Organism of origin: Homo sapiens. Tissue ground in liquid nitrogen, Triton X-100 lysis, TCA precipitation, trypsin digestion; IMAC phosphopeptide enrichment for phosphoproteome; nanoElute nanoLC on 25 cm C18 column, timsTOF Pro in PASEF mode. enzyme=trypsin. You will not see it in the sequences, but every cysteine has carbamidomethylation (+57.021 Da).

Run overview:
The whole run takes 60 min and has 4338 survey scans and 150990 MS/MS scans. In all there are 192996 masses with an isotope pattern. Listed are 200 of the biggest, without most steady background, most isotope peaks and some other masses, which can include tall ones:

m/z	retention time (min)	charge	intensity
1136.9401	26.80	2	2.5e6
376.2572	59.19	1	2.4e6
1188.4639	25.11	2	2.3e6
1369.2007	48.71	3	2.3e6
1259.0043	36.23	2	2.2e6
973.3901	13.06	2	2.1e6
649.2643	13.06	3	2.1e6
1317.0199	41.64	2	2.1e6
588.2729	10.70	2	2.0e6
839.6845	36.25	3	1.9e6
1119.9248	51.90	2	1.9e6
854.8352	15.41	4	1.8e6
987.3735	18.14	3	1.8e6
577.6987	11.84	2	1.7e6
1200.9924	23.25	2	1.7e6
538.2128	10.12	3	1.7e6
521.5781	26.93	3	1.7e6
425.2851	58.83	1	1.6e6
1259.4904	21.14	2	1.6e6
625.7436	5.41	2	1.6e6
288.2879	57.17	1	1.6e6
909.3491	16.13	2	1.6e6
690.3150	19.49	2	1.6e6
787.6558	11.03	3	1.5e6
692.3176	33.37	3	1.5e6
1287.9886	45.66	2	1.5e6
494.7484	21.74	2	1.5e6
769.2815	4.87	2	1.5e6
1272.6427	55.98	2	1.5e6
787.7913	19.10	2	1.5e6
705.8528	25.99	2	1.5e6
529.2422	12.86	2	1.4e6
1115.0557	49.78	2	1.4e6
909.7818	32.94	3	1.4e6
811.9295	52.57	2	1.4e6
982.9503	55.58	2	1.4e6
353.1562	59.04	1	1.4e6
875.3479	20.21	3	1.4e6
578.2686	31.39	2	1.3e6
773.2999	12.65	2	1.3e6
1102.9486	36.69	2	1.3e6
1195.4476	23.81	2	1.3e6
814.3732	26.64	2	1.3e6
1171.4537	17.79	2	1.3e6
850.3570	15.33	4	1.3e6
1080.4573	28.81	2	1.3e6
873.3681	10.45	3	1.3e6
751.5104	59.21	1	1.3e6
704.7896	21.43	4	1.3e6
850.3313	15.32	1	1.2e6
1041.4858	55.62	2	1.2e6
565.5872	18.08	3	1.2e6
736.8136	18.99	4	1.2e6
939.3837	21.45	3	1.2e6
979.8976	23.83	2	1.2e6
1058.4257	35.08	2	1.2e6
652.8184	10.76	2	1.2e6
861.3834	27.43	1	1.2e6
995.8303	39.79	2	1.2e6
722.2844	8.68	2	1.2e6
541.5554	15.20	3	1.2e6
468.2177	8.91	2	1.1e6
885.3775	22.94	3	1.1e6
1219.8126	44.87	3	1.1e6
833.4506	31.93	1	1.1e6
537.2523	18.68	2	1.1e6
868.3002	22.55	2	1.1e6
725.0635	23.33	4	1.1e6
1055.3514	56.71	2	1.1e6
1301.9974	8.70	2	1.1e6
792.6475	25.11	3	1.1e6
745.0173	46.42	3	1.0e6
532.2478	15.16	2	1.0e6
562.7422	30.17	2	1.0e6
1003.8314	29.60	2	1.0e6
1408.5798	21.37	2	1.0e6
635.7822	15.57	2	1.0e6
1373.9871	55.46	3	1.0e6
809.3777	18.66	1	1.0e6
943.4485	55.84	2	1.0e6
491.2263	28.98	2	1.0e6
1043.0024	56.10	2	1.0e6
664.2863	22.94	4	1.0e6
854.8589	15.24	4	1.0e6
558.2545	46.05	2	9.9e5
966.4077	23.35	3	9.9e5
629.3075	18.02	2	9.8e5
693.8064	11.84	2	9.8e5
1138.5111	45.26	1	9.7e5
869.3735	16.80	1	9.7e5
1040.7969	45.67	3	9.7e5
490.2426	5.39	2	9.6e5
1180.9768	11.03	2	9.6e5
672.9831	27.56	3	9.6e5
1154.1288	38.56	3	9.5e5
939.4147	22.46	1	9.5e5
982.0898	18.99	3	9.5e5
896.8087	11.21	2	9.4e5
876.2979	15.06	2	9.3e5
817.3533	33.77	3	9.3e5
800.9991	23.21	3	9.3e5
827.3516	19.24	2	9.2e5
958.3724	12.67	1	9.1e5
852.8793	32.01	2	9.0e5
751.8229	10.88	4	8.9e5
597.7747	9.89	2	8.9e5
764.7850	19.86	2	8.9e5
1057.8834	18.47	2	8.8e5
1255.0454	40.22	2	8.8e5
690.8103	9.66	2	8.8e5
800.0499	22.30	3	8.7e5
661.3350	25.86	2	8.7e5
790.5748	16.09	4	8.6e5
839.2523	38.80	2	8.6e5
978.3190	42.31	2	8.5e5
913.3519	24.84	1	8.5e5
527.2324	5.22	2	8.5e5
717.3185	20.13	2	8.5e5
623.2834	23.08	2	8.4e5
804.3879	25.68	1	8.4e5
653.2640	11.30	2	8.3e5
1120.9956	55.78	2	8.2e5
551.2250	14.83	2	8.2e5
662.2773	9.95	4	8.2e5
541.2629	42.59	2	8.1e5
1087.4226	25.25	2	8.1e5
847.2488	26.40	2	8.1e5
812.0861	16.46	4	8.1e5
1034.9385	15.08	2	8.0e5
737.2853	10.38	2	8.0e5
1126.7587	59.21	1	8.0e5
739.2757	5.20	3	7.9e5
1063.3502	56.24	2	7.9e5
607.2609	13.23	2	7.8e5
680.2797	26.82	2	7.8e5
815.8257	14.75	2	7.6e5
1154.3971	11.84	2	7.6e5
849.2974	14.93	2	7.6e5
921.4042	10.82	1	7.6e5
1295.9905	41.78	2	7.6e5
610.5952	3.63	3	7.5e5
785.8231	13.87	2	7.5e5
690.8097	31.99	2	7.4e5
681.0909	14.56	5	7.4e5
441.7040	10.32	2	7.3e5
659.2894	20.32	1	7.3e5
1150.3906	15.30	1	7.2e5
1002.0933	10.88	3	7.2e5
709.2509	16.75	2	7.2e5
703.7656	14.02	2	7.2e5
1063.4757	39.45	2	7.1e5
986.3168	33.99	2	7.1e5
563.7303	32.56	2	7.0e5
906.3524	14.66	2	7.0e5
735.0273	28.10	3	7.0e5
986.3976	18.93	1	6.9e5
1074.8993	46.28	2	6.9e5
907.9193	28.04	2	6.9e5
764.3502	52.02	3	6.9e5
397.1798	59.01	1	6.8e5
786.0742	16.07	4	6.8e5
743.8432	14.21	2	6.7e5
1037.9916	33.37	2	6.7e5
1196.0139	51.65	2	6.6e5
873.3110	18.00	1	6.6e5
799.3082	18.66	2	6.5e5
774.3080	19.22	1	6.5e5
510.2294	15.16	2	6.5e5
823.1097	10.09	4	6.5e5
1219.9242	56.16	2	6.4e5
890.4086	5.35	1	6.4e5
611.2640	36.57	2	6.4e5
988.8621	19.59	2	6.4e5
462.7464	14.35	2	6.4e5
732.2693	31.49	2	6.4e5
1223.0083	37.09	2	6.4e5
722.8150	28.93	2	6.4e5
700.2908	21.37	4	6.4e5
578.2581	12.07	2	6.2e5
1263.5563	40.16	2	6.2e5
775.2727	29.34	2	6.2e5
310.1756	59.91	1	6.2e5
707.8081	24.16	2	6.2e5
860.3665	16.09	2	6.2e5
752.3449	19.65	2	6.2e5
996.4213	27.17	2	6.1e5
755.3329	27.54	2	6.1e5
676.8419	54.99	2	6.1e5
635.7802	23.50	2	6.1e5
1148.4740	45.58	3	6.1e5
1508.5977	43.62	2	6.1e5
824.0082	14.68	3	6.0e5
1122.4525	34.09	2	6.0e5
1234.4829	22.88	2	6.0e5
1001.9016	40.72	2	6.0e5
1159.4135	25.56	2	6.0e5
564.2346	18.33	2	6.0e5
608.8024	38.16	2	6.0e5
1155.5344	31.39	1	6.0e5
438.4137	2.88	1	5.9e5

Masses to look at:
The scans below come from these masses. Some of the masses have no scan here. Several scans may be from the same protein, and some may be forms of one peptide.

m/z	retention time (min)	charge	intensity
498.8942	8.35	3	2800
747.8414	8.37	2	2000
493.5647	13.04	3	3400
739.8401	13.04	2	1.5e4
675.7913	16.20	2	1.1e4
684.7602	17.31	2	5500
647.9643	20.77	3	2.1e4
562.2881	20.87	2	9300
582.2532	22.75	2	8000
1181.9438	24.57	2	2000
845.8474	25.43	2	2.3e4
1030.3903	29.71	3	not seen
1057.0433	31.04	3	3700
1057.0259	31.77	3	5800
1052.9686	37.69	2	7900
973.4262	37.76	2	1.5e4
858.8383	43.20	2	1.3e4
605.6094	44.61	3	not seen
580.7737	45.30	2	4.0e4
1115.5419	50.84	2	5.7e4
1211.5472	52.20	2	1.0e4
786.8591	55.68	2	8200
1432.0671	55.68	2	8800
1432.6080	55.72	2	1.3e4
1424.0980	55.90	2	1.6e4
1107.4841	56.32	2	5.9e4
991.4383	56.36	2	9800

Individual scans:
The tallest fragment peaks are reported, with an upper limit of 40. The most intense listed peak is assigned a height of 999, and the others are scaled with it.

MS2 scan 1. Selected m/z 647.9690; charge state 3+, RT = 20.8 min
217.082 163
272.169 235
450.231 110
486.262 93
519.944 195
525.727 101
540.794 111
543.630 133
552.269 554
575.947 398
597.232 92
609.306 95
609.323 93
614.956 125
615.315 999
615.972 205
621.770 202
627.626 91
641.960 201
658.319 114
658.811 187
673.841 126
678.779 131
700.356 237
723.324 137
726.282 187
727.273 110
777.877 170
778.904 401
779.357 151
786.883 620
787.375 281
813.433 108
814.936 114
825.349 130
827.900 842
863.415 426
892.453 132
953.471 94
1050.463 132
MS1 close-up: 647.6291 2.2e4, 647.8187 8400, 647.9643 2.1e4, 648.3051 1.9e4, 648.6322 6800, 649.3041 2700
Rank 1: SEAPLEHKPQVEASS(ph)PR
Assignment confidence: highly likely, 90%
Other possibilities: SEAPLEHKPQVEAS(ph)SPR - less likely, 5%
From: Serine/threonine-protein kinase Nek9 (NEK9, Q8TD19)
Annotation (best match):
- 272.169: y2
- 597.232: y5
- 726.282: y6
- 825.349: y7
- 1050.463: y9
- 525.727: y9++
- 658.319: y11++
- 827.900: y14++
- 552.269: y14+++
- 863.415: y15++
- 575.947: y15+++
- 217.082: b2
- 892.453: b8
- 540.794: y10-H3PO4++
- 609.323: y11-H3PO4++
- 673.841: y12-H3PO4++
- 778.904: y14-H3PO4++
- 700.356: b13-NH3++
- 786.883: b15-H3PO4++
- 615.315: p-H3PO4+++
- 641.960: p-H2O+++

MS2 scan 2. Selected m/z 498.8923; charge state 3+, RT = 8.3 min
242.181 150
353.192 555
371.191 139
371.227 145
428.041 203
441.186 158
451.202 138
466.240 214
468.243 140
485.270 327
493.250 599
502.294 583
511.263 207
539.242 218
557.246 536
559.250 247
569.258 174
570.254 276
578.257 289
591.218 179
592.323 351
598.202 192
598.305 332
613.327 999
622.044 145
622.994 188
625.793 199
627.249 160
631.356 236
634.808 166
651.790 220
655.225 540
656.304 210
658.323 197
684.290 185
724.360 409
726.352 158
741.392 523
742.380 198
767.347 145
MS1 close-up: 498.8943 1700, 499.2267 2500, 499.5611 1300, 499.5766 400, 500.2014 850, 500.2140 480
Rank 1: KLEGGQQVGM(ox)HS(ph)K
Assignment confidence: almost certain, 99%
Other possibilities: nothing close
From: Serine/threonine-protein kinase Nek9 (NEK9, Q8TD19)
Annotation:
- 598.202: y4
- 655.225: y5
- 627.249: y11++
- 242.181: b2
- 371.227: b3
- 485.270: b5
- 613.327: b6
- 741.392: b7
- 353.192: y3-H3PO4
- 557.246: y5-H3PO4
- 578.257: y11-H3PO4++
- 634.808: y12-H3PO4++
- 468.243: b5-NH3
- 724.360: b7-NH3
- 625.793: b12-H3PO4++
- 466.240: p-H3PO4+++
- 441.186: internal VGM(ox)H

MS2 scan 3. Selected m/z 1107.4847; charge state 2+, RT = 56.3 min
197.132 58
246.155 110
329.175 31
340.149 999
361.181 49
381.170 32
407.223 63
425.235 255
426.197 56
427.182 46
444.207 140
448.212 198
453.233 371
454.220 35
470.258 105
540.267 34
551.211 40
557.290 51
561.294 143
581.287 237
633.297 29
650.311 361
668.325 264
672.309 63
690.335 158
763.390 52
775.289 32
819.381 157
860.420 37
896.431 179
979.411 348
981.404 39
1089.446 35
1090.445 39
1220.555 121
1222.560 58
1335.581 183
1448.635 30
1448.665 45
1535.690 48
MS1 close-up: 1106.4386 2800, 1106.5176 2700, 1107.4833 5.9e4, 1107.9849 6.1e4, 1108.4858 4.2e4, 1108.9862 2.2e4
Rank 1: (ac)-S(ph)LDIQSLDIQCEELSDAR
Assignment confidence: almost certain, 99%
Other possibilities: nothing close
From: Ribonuclease inhibitor (RNH1, P13489)
Annotation:
- 246.155: y2
- 361.181: y3
- 448.212: y4
- 561.294: y5
- 690.335: y6
- 819.381: y7
- 979.411: y8
- 1220.555: y10
- 1335.581: y11
- 1448.665: y12
- 1535.690: y13
- 551.211: b4
- 1090.445: y9-NH3
- 340.149: b3-H3PO4
- 453.233: b4-H3PO4
- 581.287: b5-H3PO4
- 668.325: b6-H3PO4
- 896.431: b8-H3PO4
- 444.207: internal DIQS
- 470.258: internal LDIQ

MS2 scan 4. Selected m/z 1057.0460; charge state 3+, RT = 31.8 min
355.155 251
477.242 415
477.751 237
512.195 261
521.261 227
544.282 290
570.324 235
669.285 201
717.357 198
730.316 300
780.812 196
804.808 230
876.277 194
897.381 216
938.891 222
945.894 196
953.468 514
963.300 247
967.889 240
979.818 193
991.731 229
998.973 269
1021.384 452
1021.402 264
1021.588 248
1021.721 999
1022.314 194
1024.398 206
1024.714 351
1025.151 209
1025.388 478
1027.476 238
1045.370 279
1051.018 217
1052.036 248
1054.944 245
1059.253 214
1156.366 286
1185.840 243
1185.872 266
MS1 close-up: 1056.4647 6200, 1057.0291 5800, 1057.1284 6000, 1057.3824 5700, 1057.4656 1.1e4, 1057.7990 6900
Rank 1: HCDS(ph)INSDFGSESGGCGDSS(ph)PGPSASQGPR
Assignment confidence: less likely, 15%
Other possibilities: HCDSINS(ph)DFGSESGGCGDSS(ph)PGPSASQGPR - less likely, 15%; HCDS(ph)INSDFGSESGGCGDS(ph)SPGPSASQGPR - less likely, 5%
From: Serine/threonine-protein kinase Nek9 (NEK9, Q8TD19), if the peptide is right
Annotation (best match):
- 544.282: y5
- 953.468: y10
- 477.242: y10++
- 1156.366: b9
- 1185.872: b22++
- 876.277: b7-H2O
- 1024.398: p-H3PO4+++

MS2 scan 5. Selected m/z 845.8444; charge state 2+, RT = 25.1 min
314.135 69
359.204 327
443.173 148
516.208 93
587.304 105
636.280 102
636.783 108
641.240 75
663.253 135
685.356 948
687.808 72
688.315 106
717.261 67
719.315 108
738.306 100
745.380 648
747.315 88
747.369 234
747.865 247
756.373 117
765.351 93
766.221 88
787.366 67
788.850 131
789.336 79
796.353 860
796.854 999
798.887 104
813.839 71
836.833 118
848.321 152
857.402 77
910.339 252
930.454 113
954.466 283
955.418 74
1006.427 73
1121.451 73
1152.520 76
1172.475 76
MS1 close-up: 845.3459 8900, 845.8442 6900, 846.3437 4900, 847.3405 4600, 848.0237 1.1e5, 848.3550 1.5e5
Rank 1: S(ph)MSLDM(ox)GQPSQANTK
Assignment confidence: less likely, 30%
Other possibilities: SMS(ph)LDM(ox)GQPSQANTK - less likely, 30%
From: Neurofibromin (NF1, P21359), if the peptide is right
Annotation (best match):
- 745.380: y7
- 930.454: y9
- 687.808: y13-H2O++
- 688.315: y13-NH3++
- 516.208: b5-H3PO4
- 663.253: b6-H3PO4
- 848.321: b8-H3PO4
- 796.854: p-H3PO4++
- 836.833: p-H2O++

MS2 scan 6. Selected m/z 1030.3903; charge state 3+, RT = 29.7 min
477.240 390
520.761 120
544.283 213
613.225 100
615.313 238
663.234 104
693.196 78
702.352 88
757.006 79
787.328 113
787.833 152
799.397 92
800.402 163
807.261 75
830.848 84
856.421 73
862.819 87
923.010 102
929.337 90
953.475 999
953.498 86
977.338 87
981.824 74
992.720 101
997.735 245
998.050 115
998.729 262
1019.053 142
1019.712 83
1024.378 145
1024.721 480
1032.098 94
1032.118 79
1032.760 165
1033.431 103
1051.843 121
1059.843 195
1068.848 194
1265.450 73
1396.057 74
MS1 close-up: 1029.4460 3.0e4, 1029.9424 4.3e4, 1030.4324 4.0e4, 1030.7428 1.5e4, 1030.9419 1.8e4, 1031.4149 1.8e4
Rank 1: HCDSINSDFGS(ph)ESGGCGDSSPGPSASQGPR
Assignment confidence: about even, 50%
Other possibilities: HCDSINSDFGSES(ph)GGCGDSSPGPSASQGPR - less likely, 10%; HCDSINSDFGSESGGCGDSS(ph)PGPSASQGPR - less likely, 10%; HCDSINS(ph)DFGSESGGCGDSSPGPSASQGPR - less likely, 5%
From: Serine/threonine-protein kinase Nek9 (NEK9, Q8TD19), if the peptide is right
Annotation (best match):
- 544.283: y5
- 615.313: y6
- 702.352: y7
- 799.397: y8
- 856.421: y9
- 953.475: y10
- 477.240: y10++
- 520.761: y11++
- 787.328: y17++
- 830.848: y18++
- 613.225: b5
- 929.337: b8
- 981.824: b18++
- 1068.848: b20++
- 807.261: b15-NH3++
- 1059.843: b20-H2O++
- 997.735: p-H3PO4+++
- 1024.378: p-H2O+++
- 1024.721: p-NH3+++
- 787.833: y17++ isotope

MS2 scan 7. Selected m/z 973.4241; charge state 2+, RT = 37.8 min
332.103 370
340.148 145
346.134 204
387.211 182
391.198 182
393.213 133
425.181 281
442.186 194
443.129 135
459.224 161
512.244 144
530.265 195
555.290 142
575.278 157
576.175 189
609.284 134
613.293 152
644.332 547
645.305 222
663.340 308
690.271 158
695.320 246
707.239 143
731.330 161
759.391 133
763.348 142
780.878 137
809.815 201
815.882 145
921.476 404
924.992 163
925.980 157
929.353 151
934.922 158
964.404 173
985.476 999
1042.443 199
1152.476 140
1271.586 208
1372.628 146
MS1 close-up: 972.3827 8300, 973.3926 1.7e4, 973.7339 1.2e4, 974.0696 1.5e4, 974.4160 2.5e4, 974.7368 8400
Rank 1: SNSGLATYS(ph)PPM(ox)GPVSER
Assignment confidence: highly likely, 90%
Other possibilities: nothing close
From: Neurofibromin (NF1, P21359)
Annotation:
- 391.198: y3
- 644.332: y6
- 985.476: y9
- 1152.476: y10
- 346.134: b4
- 459.224: b5
- 530.265: b6
- 921.476: y9-CH4SO
- 609.284: y11-H3PO4++
- 695.320: y13-H3PO4++
- 442.186: b5-NH3
- 512.244: b6-H2O
- 613.293: b7-H2O
- 964.404: p-H2O++

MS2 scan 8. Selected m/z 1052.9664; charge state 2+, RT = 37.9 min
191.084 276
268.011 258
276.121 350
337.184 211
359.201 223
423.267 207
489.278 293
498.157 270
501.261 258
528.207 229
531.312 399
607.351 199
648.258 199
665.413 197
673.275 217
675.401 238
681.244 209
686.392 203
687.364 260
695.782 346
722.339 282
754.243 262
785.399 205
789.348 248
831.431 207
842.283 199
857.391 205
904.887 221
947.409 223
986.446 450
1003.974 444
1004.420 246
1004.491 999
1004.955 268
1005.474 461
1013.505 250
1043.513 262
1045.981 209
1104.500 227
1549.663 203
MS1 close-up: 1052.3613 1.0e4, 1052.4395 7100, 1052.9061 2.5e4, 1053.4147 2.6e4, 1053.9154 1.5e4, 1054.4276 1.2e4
Rank 1: KGSMIS(ph)VMSSEGNADTPVSK
Assignment confidence: less likely, 25%
Other possibilities: KGSMISVMS(ph)SEGNADTPVSK - less likely, 15%; KGS(ph)MISVMSSEGNADTPVSK - less likely, 15%; KGSMISVMSS(ph)EGNADTPVSK - less likely, 5%
From: Neurofibromin (NF1, P21359), if the peptide is right
Annotation (best match):
- 531.312: y5
- 831.431: y8
- 1104.500: y11
- 789.348: b16-H3PO4++
- 1003.974: p-H3PO4++

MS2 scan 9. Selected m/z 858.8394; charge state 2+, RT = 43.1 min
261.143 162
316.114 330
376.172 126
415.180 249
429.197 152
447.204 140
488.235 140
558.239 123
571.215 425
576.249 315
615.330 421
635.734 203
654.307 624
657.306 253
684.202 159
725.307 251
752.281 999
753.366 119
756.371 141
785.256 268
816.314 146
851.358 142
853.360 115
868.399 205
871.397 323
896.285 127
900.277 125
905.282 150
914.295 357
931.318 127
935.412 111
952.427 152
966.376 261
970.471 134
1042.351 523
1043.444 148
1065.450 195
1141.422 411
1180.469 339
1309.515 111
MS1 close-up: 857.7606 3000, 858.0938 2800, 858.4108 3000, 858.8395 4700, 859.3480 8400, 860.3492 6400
Rank 1: LQCS(ph)DTEQVEADLE
Assignment confidence: highly likely, 90%
Other possibilities: LQCSDT(ph)EQVEADLE - less likely, 5%
From: Monoacylglycerol lipase ABHD2 (ABHD2, P08910)
Annotation (best match):
- 261.143: y2
- 376.172: y3
- 447.204: y4
- 576.249: y5
- 684.202: b5
- 785.256: b6
- 914.295: b7
- 1042.351: b8
- 1141.422: b9
- 429.197: y4-H2O
- 558.239: y5-H2O
- 657.306: y6-H2O
- 816.314: b7-H3PO4
- 896.285: b7-H2O
- 1043.444: b9-H3PO4
- 316.114: internal EAD
- 415.180: internal VEAD

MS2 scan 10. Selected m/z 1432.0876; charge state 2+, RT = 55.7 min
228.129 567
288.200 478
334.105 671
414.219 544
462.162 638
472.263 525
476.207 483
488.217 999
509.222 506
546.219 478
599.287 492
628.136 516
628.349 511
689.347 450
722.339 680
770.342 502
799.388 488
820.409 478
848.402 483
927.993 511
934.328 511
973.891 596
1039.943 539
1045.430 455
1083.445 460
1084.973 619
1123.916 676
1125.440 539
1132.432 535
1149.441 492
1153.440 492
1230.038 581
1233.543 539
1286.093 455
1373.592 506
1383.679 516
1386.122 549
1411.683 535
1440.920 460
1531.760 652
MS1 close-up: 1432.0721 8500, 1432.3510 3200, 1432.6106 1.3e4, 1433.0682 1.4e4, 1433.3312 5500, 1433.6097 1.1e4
Rank 1: GMEGLISPTEAM(ox)GNSNGASS(ph)SCPGWLR isolated at M+1
Assignment confidence: less likely, 15%
Other possibilities: GMEGLISPTEAM(ox)GNSNGASSS(ph)CPGWLR isolated at M+1 - less likely, 10%; GMEGLISPTEAM(ox)GNSNGAS(ph)SSCPGWLR isolated at M+1 - less likely, 10%
From: Serine/threonine-protein kinase Nek9 (NEK9, Q8TD19), if the peptide is right
Annotation (best match):
- 288.200: y2
- 628.349: y5
- 488.217: b5
- 1233.543: b12

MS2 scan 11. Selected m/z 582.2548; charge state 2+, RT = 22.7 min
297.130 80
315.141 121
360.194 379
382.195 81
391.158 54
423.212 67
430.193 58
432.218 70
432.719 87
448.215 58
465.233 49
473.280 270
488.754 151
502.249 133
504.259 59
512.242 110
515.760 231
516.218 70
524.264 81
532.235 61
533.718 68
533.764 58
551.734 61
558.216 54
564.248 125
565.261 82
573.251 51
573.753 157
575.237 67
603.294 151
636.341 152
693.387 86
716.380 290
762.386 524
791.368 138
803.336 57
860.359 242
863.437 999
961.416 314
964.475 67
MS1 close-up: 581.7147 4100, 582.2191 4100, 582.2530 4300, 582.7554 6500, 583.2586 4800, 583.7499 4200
Rank 1: TTTGS(ph)YIANR
Assignment confidence: almost certain, 99%
Other possibilities: nothing close
From: Proteasome subunit beta type-6 (PSMB6, P28072)
Annotation:
- 360.194: y3
- 473.280: y4
- 636.341: y5
- 803.336: y6
- 860.359: y7
- 961.416: y8
- 762.386: y7-H3PO4
- 863.437: y8-H3PO4
- 432.218: y8-H3PO4++
- 964.475: y9-H3PO4
- 430.193: b5-H3PO4
- 573.251: p-H2O++

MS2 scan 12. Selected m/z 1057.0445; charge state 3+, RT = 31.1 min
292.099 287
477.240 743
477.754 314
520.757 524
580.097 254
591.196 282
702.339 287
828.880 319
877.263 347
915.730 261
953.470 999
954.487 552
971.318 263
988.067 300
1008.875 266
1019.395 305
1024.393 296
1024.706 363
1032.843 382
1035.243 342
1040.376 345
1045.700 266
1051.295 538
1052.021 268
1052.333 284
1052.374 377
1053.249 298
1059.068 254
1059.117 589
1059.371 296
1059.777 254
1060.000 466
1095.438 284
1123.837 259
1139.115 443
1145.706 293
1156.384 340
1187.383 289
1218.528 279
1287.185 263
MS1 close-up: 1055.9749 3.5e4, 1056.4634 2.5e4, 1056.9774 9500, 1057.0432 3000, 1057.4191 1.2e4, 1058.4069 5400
Rank 1: HCDSINS(ph)DFGSESGGCGDSS(ph)PGPSASQGPR
Assignment confidence: less likely, 15%
Other possibilities: HCDS(ph)INSDFGSESGGCGDSS(ph)PGPSASQGPR - less likely, 15%
From: Serine/threonine-protein kinase Nek9 (NEK9, Q8TD19), if the peptide is right
Annotation (best match):
- 702.339: y7
- 953.470: y10
- 477.240: y10++
- 1156.384: b9
- 877.263: b7-NH3
- 1024.393: p-H3PO4+++

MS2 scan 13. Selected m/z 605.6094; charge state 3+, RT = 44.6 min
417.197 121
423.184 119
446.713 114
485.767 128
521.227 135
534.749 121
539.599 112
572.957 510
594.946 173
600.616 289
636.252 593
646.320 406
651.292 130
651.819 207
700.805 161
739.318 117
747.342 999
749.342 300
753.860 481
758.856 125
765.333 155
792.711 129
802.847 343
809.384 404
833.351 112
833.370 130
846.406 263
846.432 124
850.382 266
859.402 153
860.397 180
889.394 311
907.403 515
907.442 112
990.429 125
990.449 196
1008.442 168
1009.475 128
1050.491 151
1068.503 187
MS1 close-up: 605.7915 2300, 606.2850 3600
Rank 1: PIFGS(ph)LHHVPDLSCR
Assignment confidence: about even, 50%
Other possibilities: nothing close
From: Serine/threonine-protein kinase Nek9 (NEK9, Q8TD19), if the peptide is right
Annotation:
- 747.342: y6
- 846.406: y7
- 700.805: y11++
- 802.847: y13++
- 859.402: y14++
- 1068.503: b9
- 534.749: b9++
- 651.819: y11-H3PO4++
- 753.860: y13-H3PO4++
- 850.382: y14-H2O++
- 1050.491: b9-H2O
- 485.767: b9-H3PO4++
- 572.957: p-H3PO4+++

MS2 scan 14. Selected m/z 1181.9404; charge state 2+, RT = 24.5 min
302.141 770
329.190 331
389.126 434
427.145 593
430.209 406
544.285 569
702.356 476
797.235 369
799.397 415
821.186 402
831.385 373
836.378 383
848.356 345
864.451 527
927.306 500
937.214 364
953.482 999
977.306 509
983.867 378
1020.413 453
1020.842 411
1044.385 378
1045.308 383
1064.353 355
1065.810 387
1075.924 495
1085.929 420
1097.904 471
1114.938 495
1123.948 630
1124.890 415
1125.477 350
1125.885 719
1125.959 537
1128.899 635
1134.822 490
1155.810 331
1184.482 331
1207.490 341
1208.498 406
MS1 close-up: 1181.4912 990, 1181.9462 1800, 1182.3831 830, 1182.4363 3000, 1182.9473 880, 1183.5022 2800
Rank 1: SDFGSESGGCGDSS(ph)PGPSASQGPR
Assignment confidence: more likely than not, 65%
Other possibilities: SDFGSESGGCGDS(ph)SPGPSASQGPR - less likely, 20%
From: Serine/threonine-protein kinase Nek9 (NEK9, Q8TD19)
Annotation (best match):
- 329.190: y3
- 544.285: y5
- 702.356: y7
- 799.397: y8
- 953.482: y10
- 1207.490: y12
- 1208.498: y12 isotope

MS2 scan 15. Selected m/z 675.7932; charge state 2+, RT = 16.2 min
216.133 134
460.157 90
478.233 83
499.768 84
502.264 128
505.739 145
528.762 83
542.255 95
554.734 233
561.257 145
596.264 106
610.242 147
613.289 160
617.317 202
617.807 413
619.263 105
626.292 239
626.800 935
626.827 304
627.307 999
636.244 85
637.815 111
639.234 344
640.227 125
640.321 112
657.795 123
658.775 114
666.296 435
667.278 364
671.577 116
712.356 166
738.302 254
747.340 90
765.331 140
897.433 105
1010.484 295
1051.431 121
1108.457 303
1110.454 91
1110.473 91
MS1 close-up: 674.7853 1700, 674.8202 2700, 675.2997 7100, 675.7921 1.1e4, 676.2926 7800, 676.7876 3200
Rank 1: LEGGQQVGMHS(ph)K
Assignment confidence: almost certain, 99%
Other possibilities: nothing close
From: Serine/threonine-protein kinase Nek9 (NEK9, Q8TD19)
Annotation:
- 639.234: y5
- 738.302: y6
- 1051.431: y9
- 1108.457: y10
- 554.734: y10++
- 619.263: y11++
- 613.289: b6
- 712.356: b7
- 216.133: y2-H3PO4
- 640.321: y6-H3PO4
- 1010.484: y10-H3PO4
- 505.739: y10-H3PO4++
- 610.242: y11-H2O++
- 596.264: b6-NH3
- 626.800: p-H3PO4++
- 667.278: p-NH3++
- 627.307: p-H3PO4++ isotope

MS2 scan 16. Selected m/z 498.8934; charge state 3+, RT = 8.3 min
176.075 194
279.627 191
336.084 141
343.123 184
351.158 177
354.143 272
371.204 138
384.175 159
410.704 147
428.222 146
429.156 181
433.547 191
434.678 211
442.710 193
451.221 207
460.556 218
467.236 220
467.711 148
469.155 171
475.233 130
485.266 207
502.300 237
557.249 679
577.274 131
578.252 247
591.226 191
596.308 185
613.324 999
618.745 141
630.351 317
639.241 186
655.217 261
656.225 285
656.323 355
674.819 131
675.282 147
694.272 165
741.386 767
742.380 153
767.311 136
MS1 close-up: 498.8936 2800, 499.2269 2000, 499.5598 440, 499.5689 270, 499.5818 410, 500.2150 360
The same precursor as scan 2 and at about the same time. Recurring here: that scan's b5, b6, b7 and y5.
Rank 1: KLEGGQQVGM(ox)HS(ph)K
Assignment confidence: highly likely, 90%
Other possibilities: nothing close
From: Serine/threonine-protein kinase Nek9 (NEK9, Q8TD19)
Annotation:
- 655.217: y5
- 485.266: b5
- 613.324: b6
- 741.386: b7
- 371.204: b7++
- 557.249: y5-H3PO4
- 591.226: y5-CH4SO
- 656.323: y6-H3PO4
- 578.252: y11-H3PO4++
- 618.745: y11-NH3++
- 675.282: y12-NH3++
- 596.308: b6-NH3

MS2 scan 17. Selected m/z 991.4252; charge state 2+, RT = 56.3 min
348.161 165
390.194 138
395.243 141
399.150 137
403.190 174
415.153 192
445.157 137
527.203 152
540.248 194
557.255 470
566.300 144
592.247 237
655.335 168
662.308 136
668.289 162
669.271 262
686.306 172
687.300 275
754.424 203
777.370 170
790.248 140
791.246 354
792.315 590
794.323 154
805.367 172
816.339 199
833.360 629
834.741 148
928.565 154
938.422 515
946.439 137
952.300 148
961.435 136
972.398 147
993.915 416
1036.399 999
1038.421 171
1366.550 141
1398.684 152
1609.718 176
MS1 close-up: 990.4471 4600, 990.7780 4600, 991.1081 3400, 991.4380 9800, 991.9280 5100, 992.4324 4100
Rank 1: ELENAEFIPM(ox)PDS(ph)PSPL
Assignment confidence: about even, 55%
Other possibilities: ELENAEFIPM(ox)PDSPS(ph)PL - less likely, 30%
From: Serine/threonine-protein kinase Nek9 (NEK9, Q8TD19)
Annotation (best match):
- 792.315: y7
- 1036.399: y9
- 557.255: b5
- 686.306: b6
- 833.360: b7
- 946.439: b8
- 938.422: y9-H3PO4
- 972.398: y9-CH4SO
- 668.289: b6-H2O
- 669.271: b6-NH3
- 816.339: b7-NH3
- 805.367: a7

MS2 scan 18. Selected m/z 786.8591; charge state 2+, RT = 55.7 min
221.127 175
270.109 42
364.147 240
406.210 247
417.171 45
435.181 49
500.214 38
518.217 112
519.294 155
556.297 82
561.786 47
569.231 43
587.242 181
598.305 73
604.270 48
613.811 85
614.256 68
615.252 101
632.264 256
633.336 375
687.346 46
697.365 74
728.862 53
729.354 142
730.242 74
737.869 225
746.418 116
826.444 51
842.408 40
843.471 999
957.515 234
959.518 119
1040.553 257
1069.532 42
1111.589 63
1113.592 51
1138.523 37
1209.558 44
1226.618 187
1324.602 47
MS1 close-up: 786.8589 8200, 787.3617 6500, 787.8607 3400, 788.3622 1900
Rank 1: TFDAT(ph)NPLNLCVK
Assignment confidence: almost certain, 99%
Other possibilities: nothing close
From: Serine/threonine-protein kinase Nek9 (NEK9, Q8TD19)
Annotation:
- 406.210: y3
- 519.294: y4
- 633.336: y5
- 746.418: y6
- 843.471: y7
- 957.515: y8
- 1138.523: y9
- 1209.558: y10
- 1324.602: y11
- 364.147: b3
- 435.181: b4
- 730.242: b6
- 826.444: y7-NH3
- 1040.553: y9-H3PO4
- 1111.589: y10-H3PO4
- 556.297: y10-H3PO4++
- 1226.618: y11-H3PO4
- 613.811: y11-H3PO4++
- 687.346: y12-H3PO4++
- 417.171: b4-H2O
- 518.217: b5-H3PO4
- 632.264: b6-H3PO4
- 842.408: b8-H3PO4
- 1069.532: b10-H3PO4
- 221.127: a2
- 737.869: p-H3PO4++
- 697.365: internal PLNLCV

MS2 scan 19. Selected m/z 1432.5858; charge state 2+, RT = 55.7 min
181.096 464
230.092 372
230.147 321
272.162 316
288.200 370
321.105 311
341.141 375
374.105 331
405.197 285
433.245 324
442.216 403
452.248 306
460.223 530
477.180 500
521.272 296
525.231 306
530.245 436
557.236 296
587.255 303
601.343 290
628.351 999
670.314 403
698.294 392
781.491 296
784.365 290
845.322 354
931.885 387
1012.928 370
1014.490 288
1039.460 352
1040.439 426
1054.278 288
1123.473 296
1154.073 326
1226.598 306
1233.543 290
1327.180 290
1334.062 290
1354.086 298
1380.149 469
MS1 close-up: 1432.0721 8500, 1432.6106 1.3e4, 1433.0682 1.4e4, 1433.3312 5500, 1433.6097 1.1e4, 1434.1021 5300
Rank 1: GMEGLISPTEAM(ox)GNSNGASS(ph)SCPGWLR isolated at M+2
Assignment confidence: less likely, 20%
Other possibilities: GMEGLISPTEAM(ox)GNSNGASSS(ph)CPGWLR isolated at M+2 - less likely, 15%; GMEGLISPTEAM(ox)GNSNGAS(ph)SSCPGWLR isolated at M+2 - less likely, 15%
From: Serine/threonine-protein kinase Nek9 (NEK9, Q8TD19), if the peptide is right
Annotation (best match):
- 288.200: y2
- 628.351: y5
- 1233.543: b12
- 1354.086: y26-H3PO4++
- 670.314: b7-H2O

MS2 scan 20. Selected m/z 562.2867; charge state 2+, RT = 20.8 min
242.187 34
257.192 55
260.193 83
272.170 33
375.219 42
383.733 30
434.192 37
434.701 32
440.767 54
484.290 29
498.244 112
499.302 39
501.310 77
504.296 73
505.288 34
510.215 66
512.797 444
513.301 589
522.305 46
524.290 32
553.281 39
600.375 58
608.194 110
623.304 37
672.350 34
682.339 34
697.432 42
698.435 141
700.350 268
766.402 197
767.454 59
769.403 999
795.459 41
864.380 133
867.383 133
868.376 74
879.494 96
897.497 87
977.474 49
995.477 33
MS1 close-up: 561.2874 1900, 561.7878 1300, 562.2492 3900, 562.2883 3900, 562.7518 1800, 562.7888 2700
Rank 1: KKPS(ph)LDDLK
Assignment confidence: almost certain, 99%
Other possibilities: nothing close
From: Probable E3 ubiquitin-protein ligase HERC4 (HERC4, Q5GLZ8)
Annotation:
- 260.193: y2
- 375.219: y3
- 867.383: y7
- 434.192: y7++
- 995.477: y8
- 498.244: y8++
- 257.192: b2
- 864.380: b7
- 977.474: b8
- 672.350: y6-H3PO4
- 769.403: y7-H3PO4
- 897.497: y8-H3PO4
- 766.402: b7-H3PO4
- 879.494: b8-H3PO4
- 513.301: p-H3PO4++
- 553.281: p-H2O++
- 608.194: internal PS(ph)LDD

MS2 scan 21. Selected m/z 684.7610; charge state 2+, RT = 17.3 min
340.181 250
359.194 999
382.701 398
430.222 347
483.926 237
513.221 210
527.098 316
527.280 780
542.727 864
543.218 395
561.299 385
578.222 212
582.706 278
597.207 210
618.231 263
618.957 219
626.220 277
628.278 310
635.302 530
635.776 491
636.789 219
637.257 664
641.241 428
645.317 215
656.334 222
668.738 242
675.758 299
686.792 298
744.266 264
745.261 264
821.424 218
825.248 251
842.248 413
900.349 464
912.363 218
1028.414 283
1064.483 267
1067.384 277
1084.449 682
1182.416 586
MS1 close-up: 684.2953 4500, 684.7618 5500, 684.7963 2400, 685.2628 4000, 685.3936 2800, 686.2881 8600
Rank 1: SVDS(ph)DEEPAPDK
Assignment confidence: almost certain, 99%
Other possibilities: nothing close
From: Tumor necrosis factor receptor superfamily member EDAR (EDAR, Q9UNE0)
Annotation:
- 359.194: y3
- 430.222: y4
- 527.280: y5
- 656.334: y6
- 1067.384: y9
- 1182.416: y10
- 641.241: y11++
- 842.248: b7
- 1084.449: y10-H3PO4
- 542.727: y10-H3PO4++
- 582.706: y10-H2O++
- 744.266: b7-H3PO4
- 912.363: b9-H3PO4
- 635.776: p-H3PO4++
- 675.758: p-H2O++
- 527.098: internal DS(ph)DE

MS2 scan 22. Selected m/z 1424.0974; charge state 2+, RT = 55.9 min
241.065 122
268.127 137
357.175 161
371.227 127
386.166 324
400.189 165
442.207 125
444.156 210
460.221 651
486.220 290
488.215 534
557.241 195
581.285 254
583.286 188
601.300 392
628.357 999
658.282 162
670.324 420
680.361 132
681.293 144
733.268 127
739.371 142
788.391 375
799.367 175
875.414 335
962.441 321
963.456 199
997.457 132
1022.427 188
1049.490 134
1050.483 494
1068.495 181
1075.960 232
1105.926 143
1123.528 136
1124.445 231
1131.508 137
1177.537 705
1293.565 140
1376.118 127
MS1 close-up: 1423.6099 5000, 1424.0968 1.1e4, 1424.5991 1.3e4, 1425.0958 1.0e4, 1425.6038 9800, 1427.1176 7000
Rank 1: GMEGLIS(ph)PTEAMGNSNGASSSCPGWLR isolated at M+1
Assignment confidence: about even, 50%
Other possibilities: GMEGLISPTEAMGNS(ph)NGASSSCPGWLR isolated at M+1 - less likely, 20%; GMEGLISPT(ph)EAMGNSN(deam)GASSSCPGWLR - less likely, 10%; GMEGLISPT(ph)EAMGNSNGASSSCPGWLR isolated at M+1 - less likely, 5%
From: Serine/threonine-protein kinase Nek9 (NEK9, Q8TD19)
Annotation (best match):
- 628.357: y5
- 788.391: y6
- 875.414: y7
- 962.441: y8
- 1049.490: y9
- 1177.537: y11
- 488.215: b5
- 601.300: b6
- 681.293: y13-NH3++
- 583.286: b6-H2O
- 670.324: b7-H3PO4
- 997.457: b10-H3PO4
- 1068.495: b11-H3PO4
- 460.221: a5

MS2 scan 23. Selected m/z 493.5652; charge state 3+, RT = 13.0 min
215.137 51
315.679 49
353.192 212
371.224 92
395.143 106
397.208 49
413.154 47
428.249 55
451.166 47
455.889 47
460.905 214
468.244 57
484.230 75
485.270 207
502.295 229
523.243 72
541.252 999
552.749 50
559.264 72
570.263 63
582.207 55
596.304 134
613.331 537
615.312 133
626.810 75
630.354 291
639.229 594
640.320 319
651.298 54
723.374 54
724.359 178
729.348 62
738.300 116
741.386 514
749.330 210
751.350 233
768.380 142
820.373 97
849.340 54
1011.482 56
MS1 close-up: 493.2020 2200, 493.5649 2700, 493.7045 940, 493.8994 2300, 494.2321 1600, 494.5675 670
Against scan 2, this peptide measures about 15.98 Da lighter. Recurring here: that scan's b3, b5, b6 and b7. Shifted by that mass: that scan's y4 to 582.207, y5 to 639.229.
Rank 1: KLEGGQQVGMHS(ph)K
Assignment confidence: almost certain, 99%
Other possibilities: nothing close
From: Serine/threonine-protein kinase Nek9 (NEK9, Q8TD19)
Annotation:
- 451.166: y3
- 582.207: y4
- 639.229: y5
- 738.300: y6
- 371.224: b3
- 428.249: b4
- 485.270: b5
- 613.331: b6
- 741.386: b7
- 353.192: y3-H3PO4
- 484.230: y4-H3PO4
- 541.252: y5-H3PO4
- 640.320: y6-H3PO4
- 768.380: y7-H3PO4
- 849.340: y7-NH3
- 570.263: y11-H3PO4++
- 626.810: y12-H3PO4++
- 468.244: b5-NH3
- 596.304: b6-NH3
- 723.374: b7-H2O
- 724.359: b7-NH3
- 1011.482: b10-NH3
- 460.905: p-H3PO4+++

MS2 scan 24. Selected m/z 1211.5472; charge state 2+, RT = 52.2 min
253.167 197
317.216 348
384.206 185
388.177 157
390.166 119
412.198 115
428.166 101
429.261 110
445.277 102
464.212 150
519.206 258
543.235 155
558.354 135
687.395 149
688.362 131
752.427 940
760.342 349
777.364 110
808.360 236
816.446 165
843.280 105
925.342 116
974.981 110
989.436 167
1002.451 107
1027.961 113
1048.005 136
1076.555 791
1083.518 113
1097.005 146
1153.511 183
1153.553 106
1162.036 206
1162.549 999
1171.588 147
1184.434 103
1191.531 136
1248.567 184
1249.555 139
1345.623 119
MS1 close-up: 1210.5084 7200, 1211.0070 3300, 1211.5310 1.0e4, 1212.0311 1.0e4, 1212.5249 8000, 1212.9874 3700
Rank 1: SAAFSES(ph)EKDTLPYEELQGLK
Assignment confidence: about even, 45%
Other possibilities: SAAFSESEKDT(ph)LPYEELQGLK - about even, 45%
From: Serine/threonine-protein kinase Nek9 (NEK9, Q8TD19)
Annotation (best match):
- 317.216: y3
- 445.277: y4
- 558.354: y5
- 687.395: y6
- 816.446: y7
- 1076.555: y9
- 1097.005: y18++
- 464.212: b5
- 989.436: b17++
- 1048.005: y18-H3PO4++
- 1083.518: y19-H3PO4++
- 1248.567: b12-H3PO4
- 1345.623: b13-H3PO4
- 1162.549: p-H3PO4++
- 390.166: internal PYE
- 519.206: internal PYEE
- 760.342: internal PYEELQ

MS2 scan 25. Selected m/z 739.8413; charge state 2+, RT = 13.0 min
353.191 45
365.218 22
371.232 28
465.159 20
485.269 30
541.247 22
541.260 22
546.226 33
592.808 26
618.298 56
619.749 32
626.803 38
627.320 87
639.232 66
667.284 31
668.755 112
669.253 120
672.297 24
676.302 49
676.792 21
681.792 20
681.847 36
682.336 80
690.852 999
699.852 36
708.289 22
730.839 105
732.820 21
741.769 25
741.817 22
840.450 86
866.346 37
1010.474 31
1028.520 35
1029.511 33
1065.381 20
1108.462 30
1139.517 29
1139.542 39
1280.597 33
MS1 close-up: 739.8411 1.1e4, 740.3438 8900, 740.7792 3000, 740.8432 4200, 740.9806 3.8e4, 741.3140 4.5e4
The same neutral mass as scan 23, at another charge and at about the same time. Recurring here: scan 23's b3, b5 and y5.
Rank 1: KLEGGQQVGMHS(ph)K
Assignment confidence: almost certain, 99%
Other possibilities: nothing close
From: Serine/threonine-protein kinase Nek9 (NEK9, Q8TD19)
Annotation:
- 639.232: y5
- 866.346: y7
- 1108.462: y10
- 371.232: b3
- 485.269: b5
- 840.450: b8
- 1028.520: b10
- 353.191: y3-H3PO4
- 541.260: y5-H3PO4
- 1010.474: y10-H3PO4
- 546.226: y10-NH3++
- 1139.517: y11-H3PO4
- 626.803: y12-H3PO4++
- 667.284: y12-NH3++
- 690.852: p-H3PO4++
- 730.839: p-H2O++

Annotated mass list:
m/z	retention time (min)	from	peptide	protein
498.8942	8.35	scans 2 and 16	KLEGGQQVGM(ox)HS(ph)K	NEK9
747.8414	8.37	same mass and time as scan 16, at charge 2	KLEGGQQVGM(ox)HS(ph)K	NEK9
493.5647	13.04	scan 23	KLEGGQQVGMHS(ph)K	NEK9
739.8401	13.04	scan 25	KLEGGQQVGMHS(ph)K	NEK9
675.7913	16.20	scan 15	LEGGQQVGMHS(ph)K	NEK9
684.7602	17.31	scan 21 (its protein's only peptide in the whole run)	SVDS(ph)DEEPAPDK	EDAR (rests on one peptide)
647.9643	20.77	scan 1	SEAPLEHKPQVEASS(ph)PR (site uncertain)	NEK9
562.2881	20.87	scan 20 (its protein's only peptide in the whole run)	KKPS(ph)LDDLK	HERC4 (rests on one peptide)
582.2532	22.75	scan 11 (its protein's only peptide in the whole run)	TTTGS(ph)YIANR	PSMB6 (rests on one peptide)
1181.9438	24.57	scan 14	SDFGSESGGCGDSS(ph)PGPSASQGPR (site uncertain)	NEK9
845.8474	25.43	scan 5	S(ph)MSLDM(ox)GQPSQANTK (only a guess)	NF1, if the peptide is right
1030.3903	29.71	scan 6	HCDSINSDFGS(ph)ESGGCGDSSPGPSASQGPR (uncertain)	NEK9, if the peptide is right
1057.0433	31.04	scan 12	HCDSINS(ph)DFGSESGGCGDSS(ph)PGPSASQGPR (only a guess)	NEK9, if the peptide is right
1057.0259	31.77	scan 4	HCDS(ph)INSDFGSESGGCGDSS(ph)PGPSASQGPR (only a guess)	NEK9, if the peptide is right
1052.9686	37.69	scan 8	KGSMIS(ph)VMSSEGNADTPVSK (only a guess)	NF1, if the peptide is right
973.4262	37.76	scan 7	SNSGLATYS(ph)PPM(ox)GPVSER	NF1
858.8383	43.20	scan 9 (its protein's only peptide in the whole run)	LQCS(ph)DTEQVEADLE (site uncertain)	ABHD2 (rests on one peptide)
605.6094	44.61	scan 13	PIFGS(ph)LHHVPDLSCR (uncertain)	NEK9, if the peptide is right
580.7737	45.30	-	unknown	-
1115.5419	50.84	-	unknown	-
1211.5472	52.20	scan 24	SAAFSES(ph)EKDTLPYEELQGLK (site uncertain)	NEK9
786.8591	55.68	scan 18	TFDAT(ph)NPLNLCVK	NEK9
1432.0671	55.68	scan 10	GMEGLISPTEAM(ox)GNSNGASS(ph)SCPGWLR isolated at M+1 (only a guess)	NEK9, if the peptide is right
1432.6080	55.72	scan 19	GMEGLISPTEAM(ox)GNSNGASS(ph)SCPGWLR isolated at M+2 (only a guess)	NEK9, if the peptide is right
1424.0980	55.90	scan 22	GMEGLIS(ph)PTEAMGNSNGASSSCPGWLR isolated at M+1 (modification uncertain)	NEK9
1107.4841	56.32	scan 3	(ac)-S(ph)LDIQSLDIQCEELSDAR	RNH1
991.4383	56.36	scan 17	ELENAEFIPM(ox)PDS(ph)PSPL (site uncertain)	NEK9

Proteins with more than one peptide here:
- Scans 1, 2, 14, 15, 16, 17, 18, 22, 23, 24 and 25: 8 peptides of Serine/threonine-protein kinase Nek9 (NEK9, Q8TD19). These scans cover residues 16-39, 250-262, 787-813, 815-852, 855-871 and 933-945 of its 979 residues. Scans 4, 6, 10, 12, 13 and 19 may belong here too.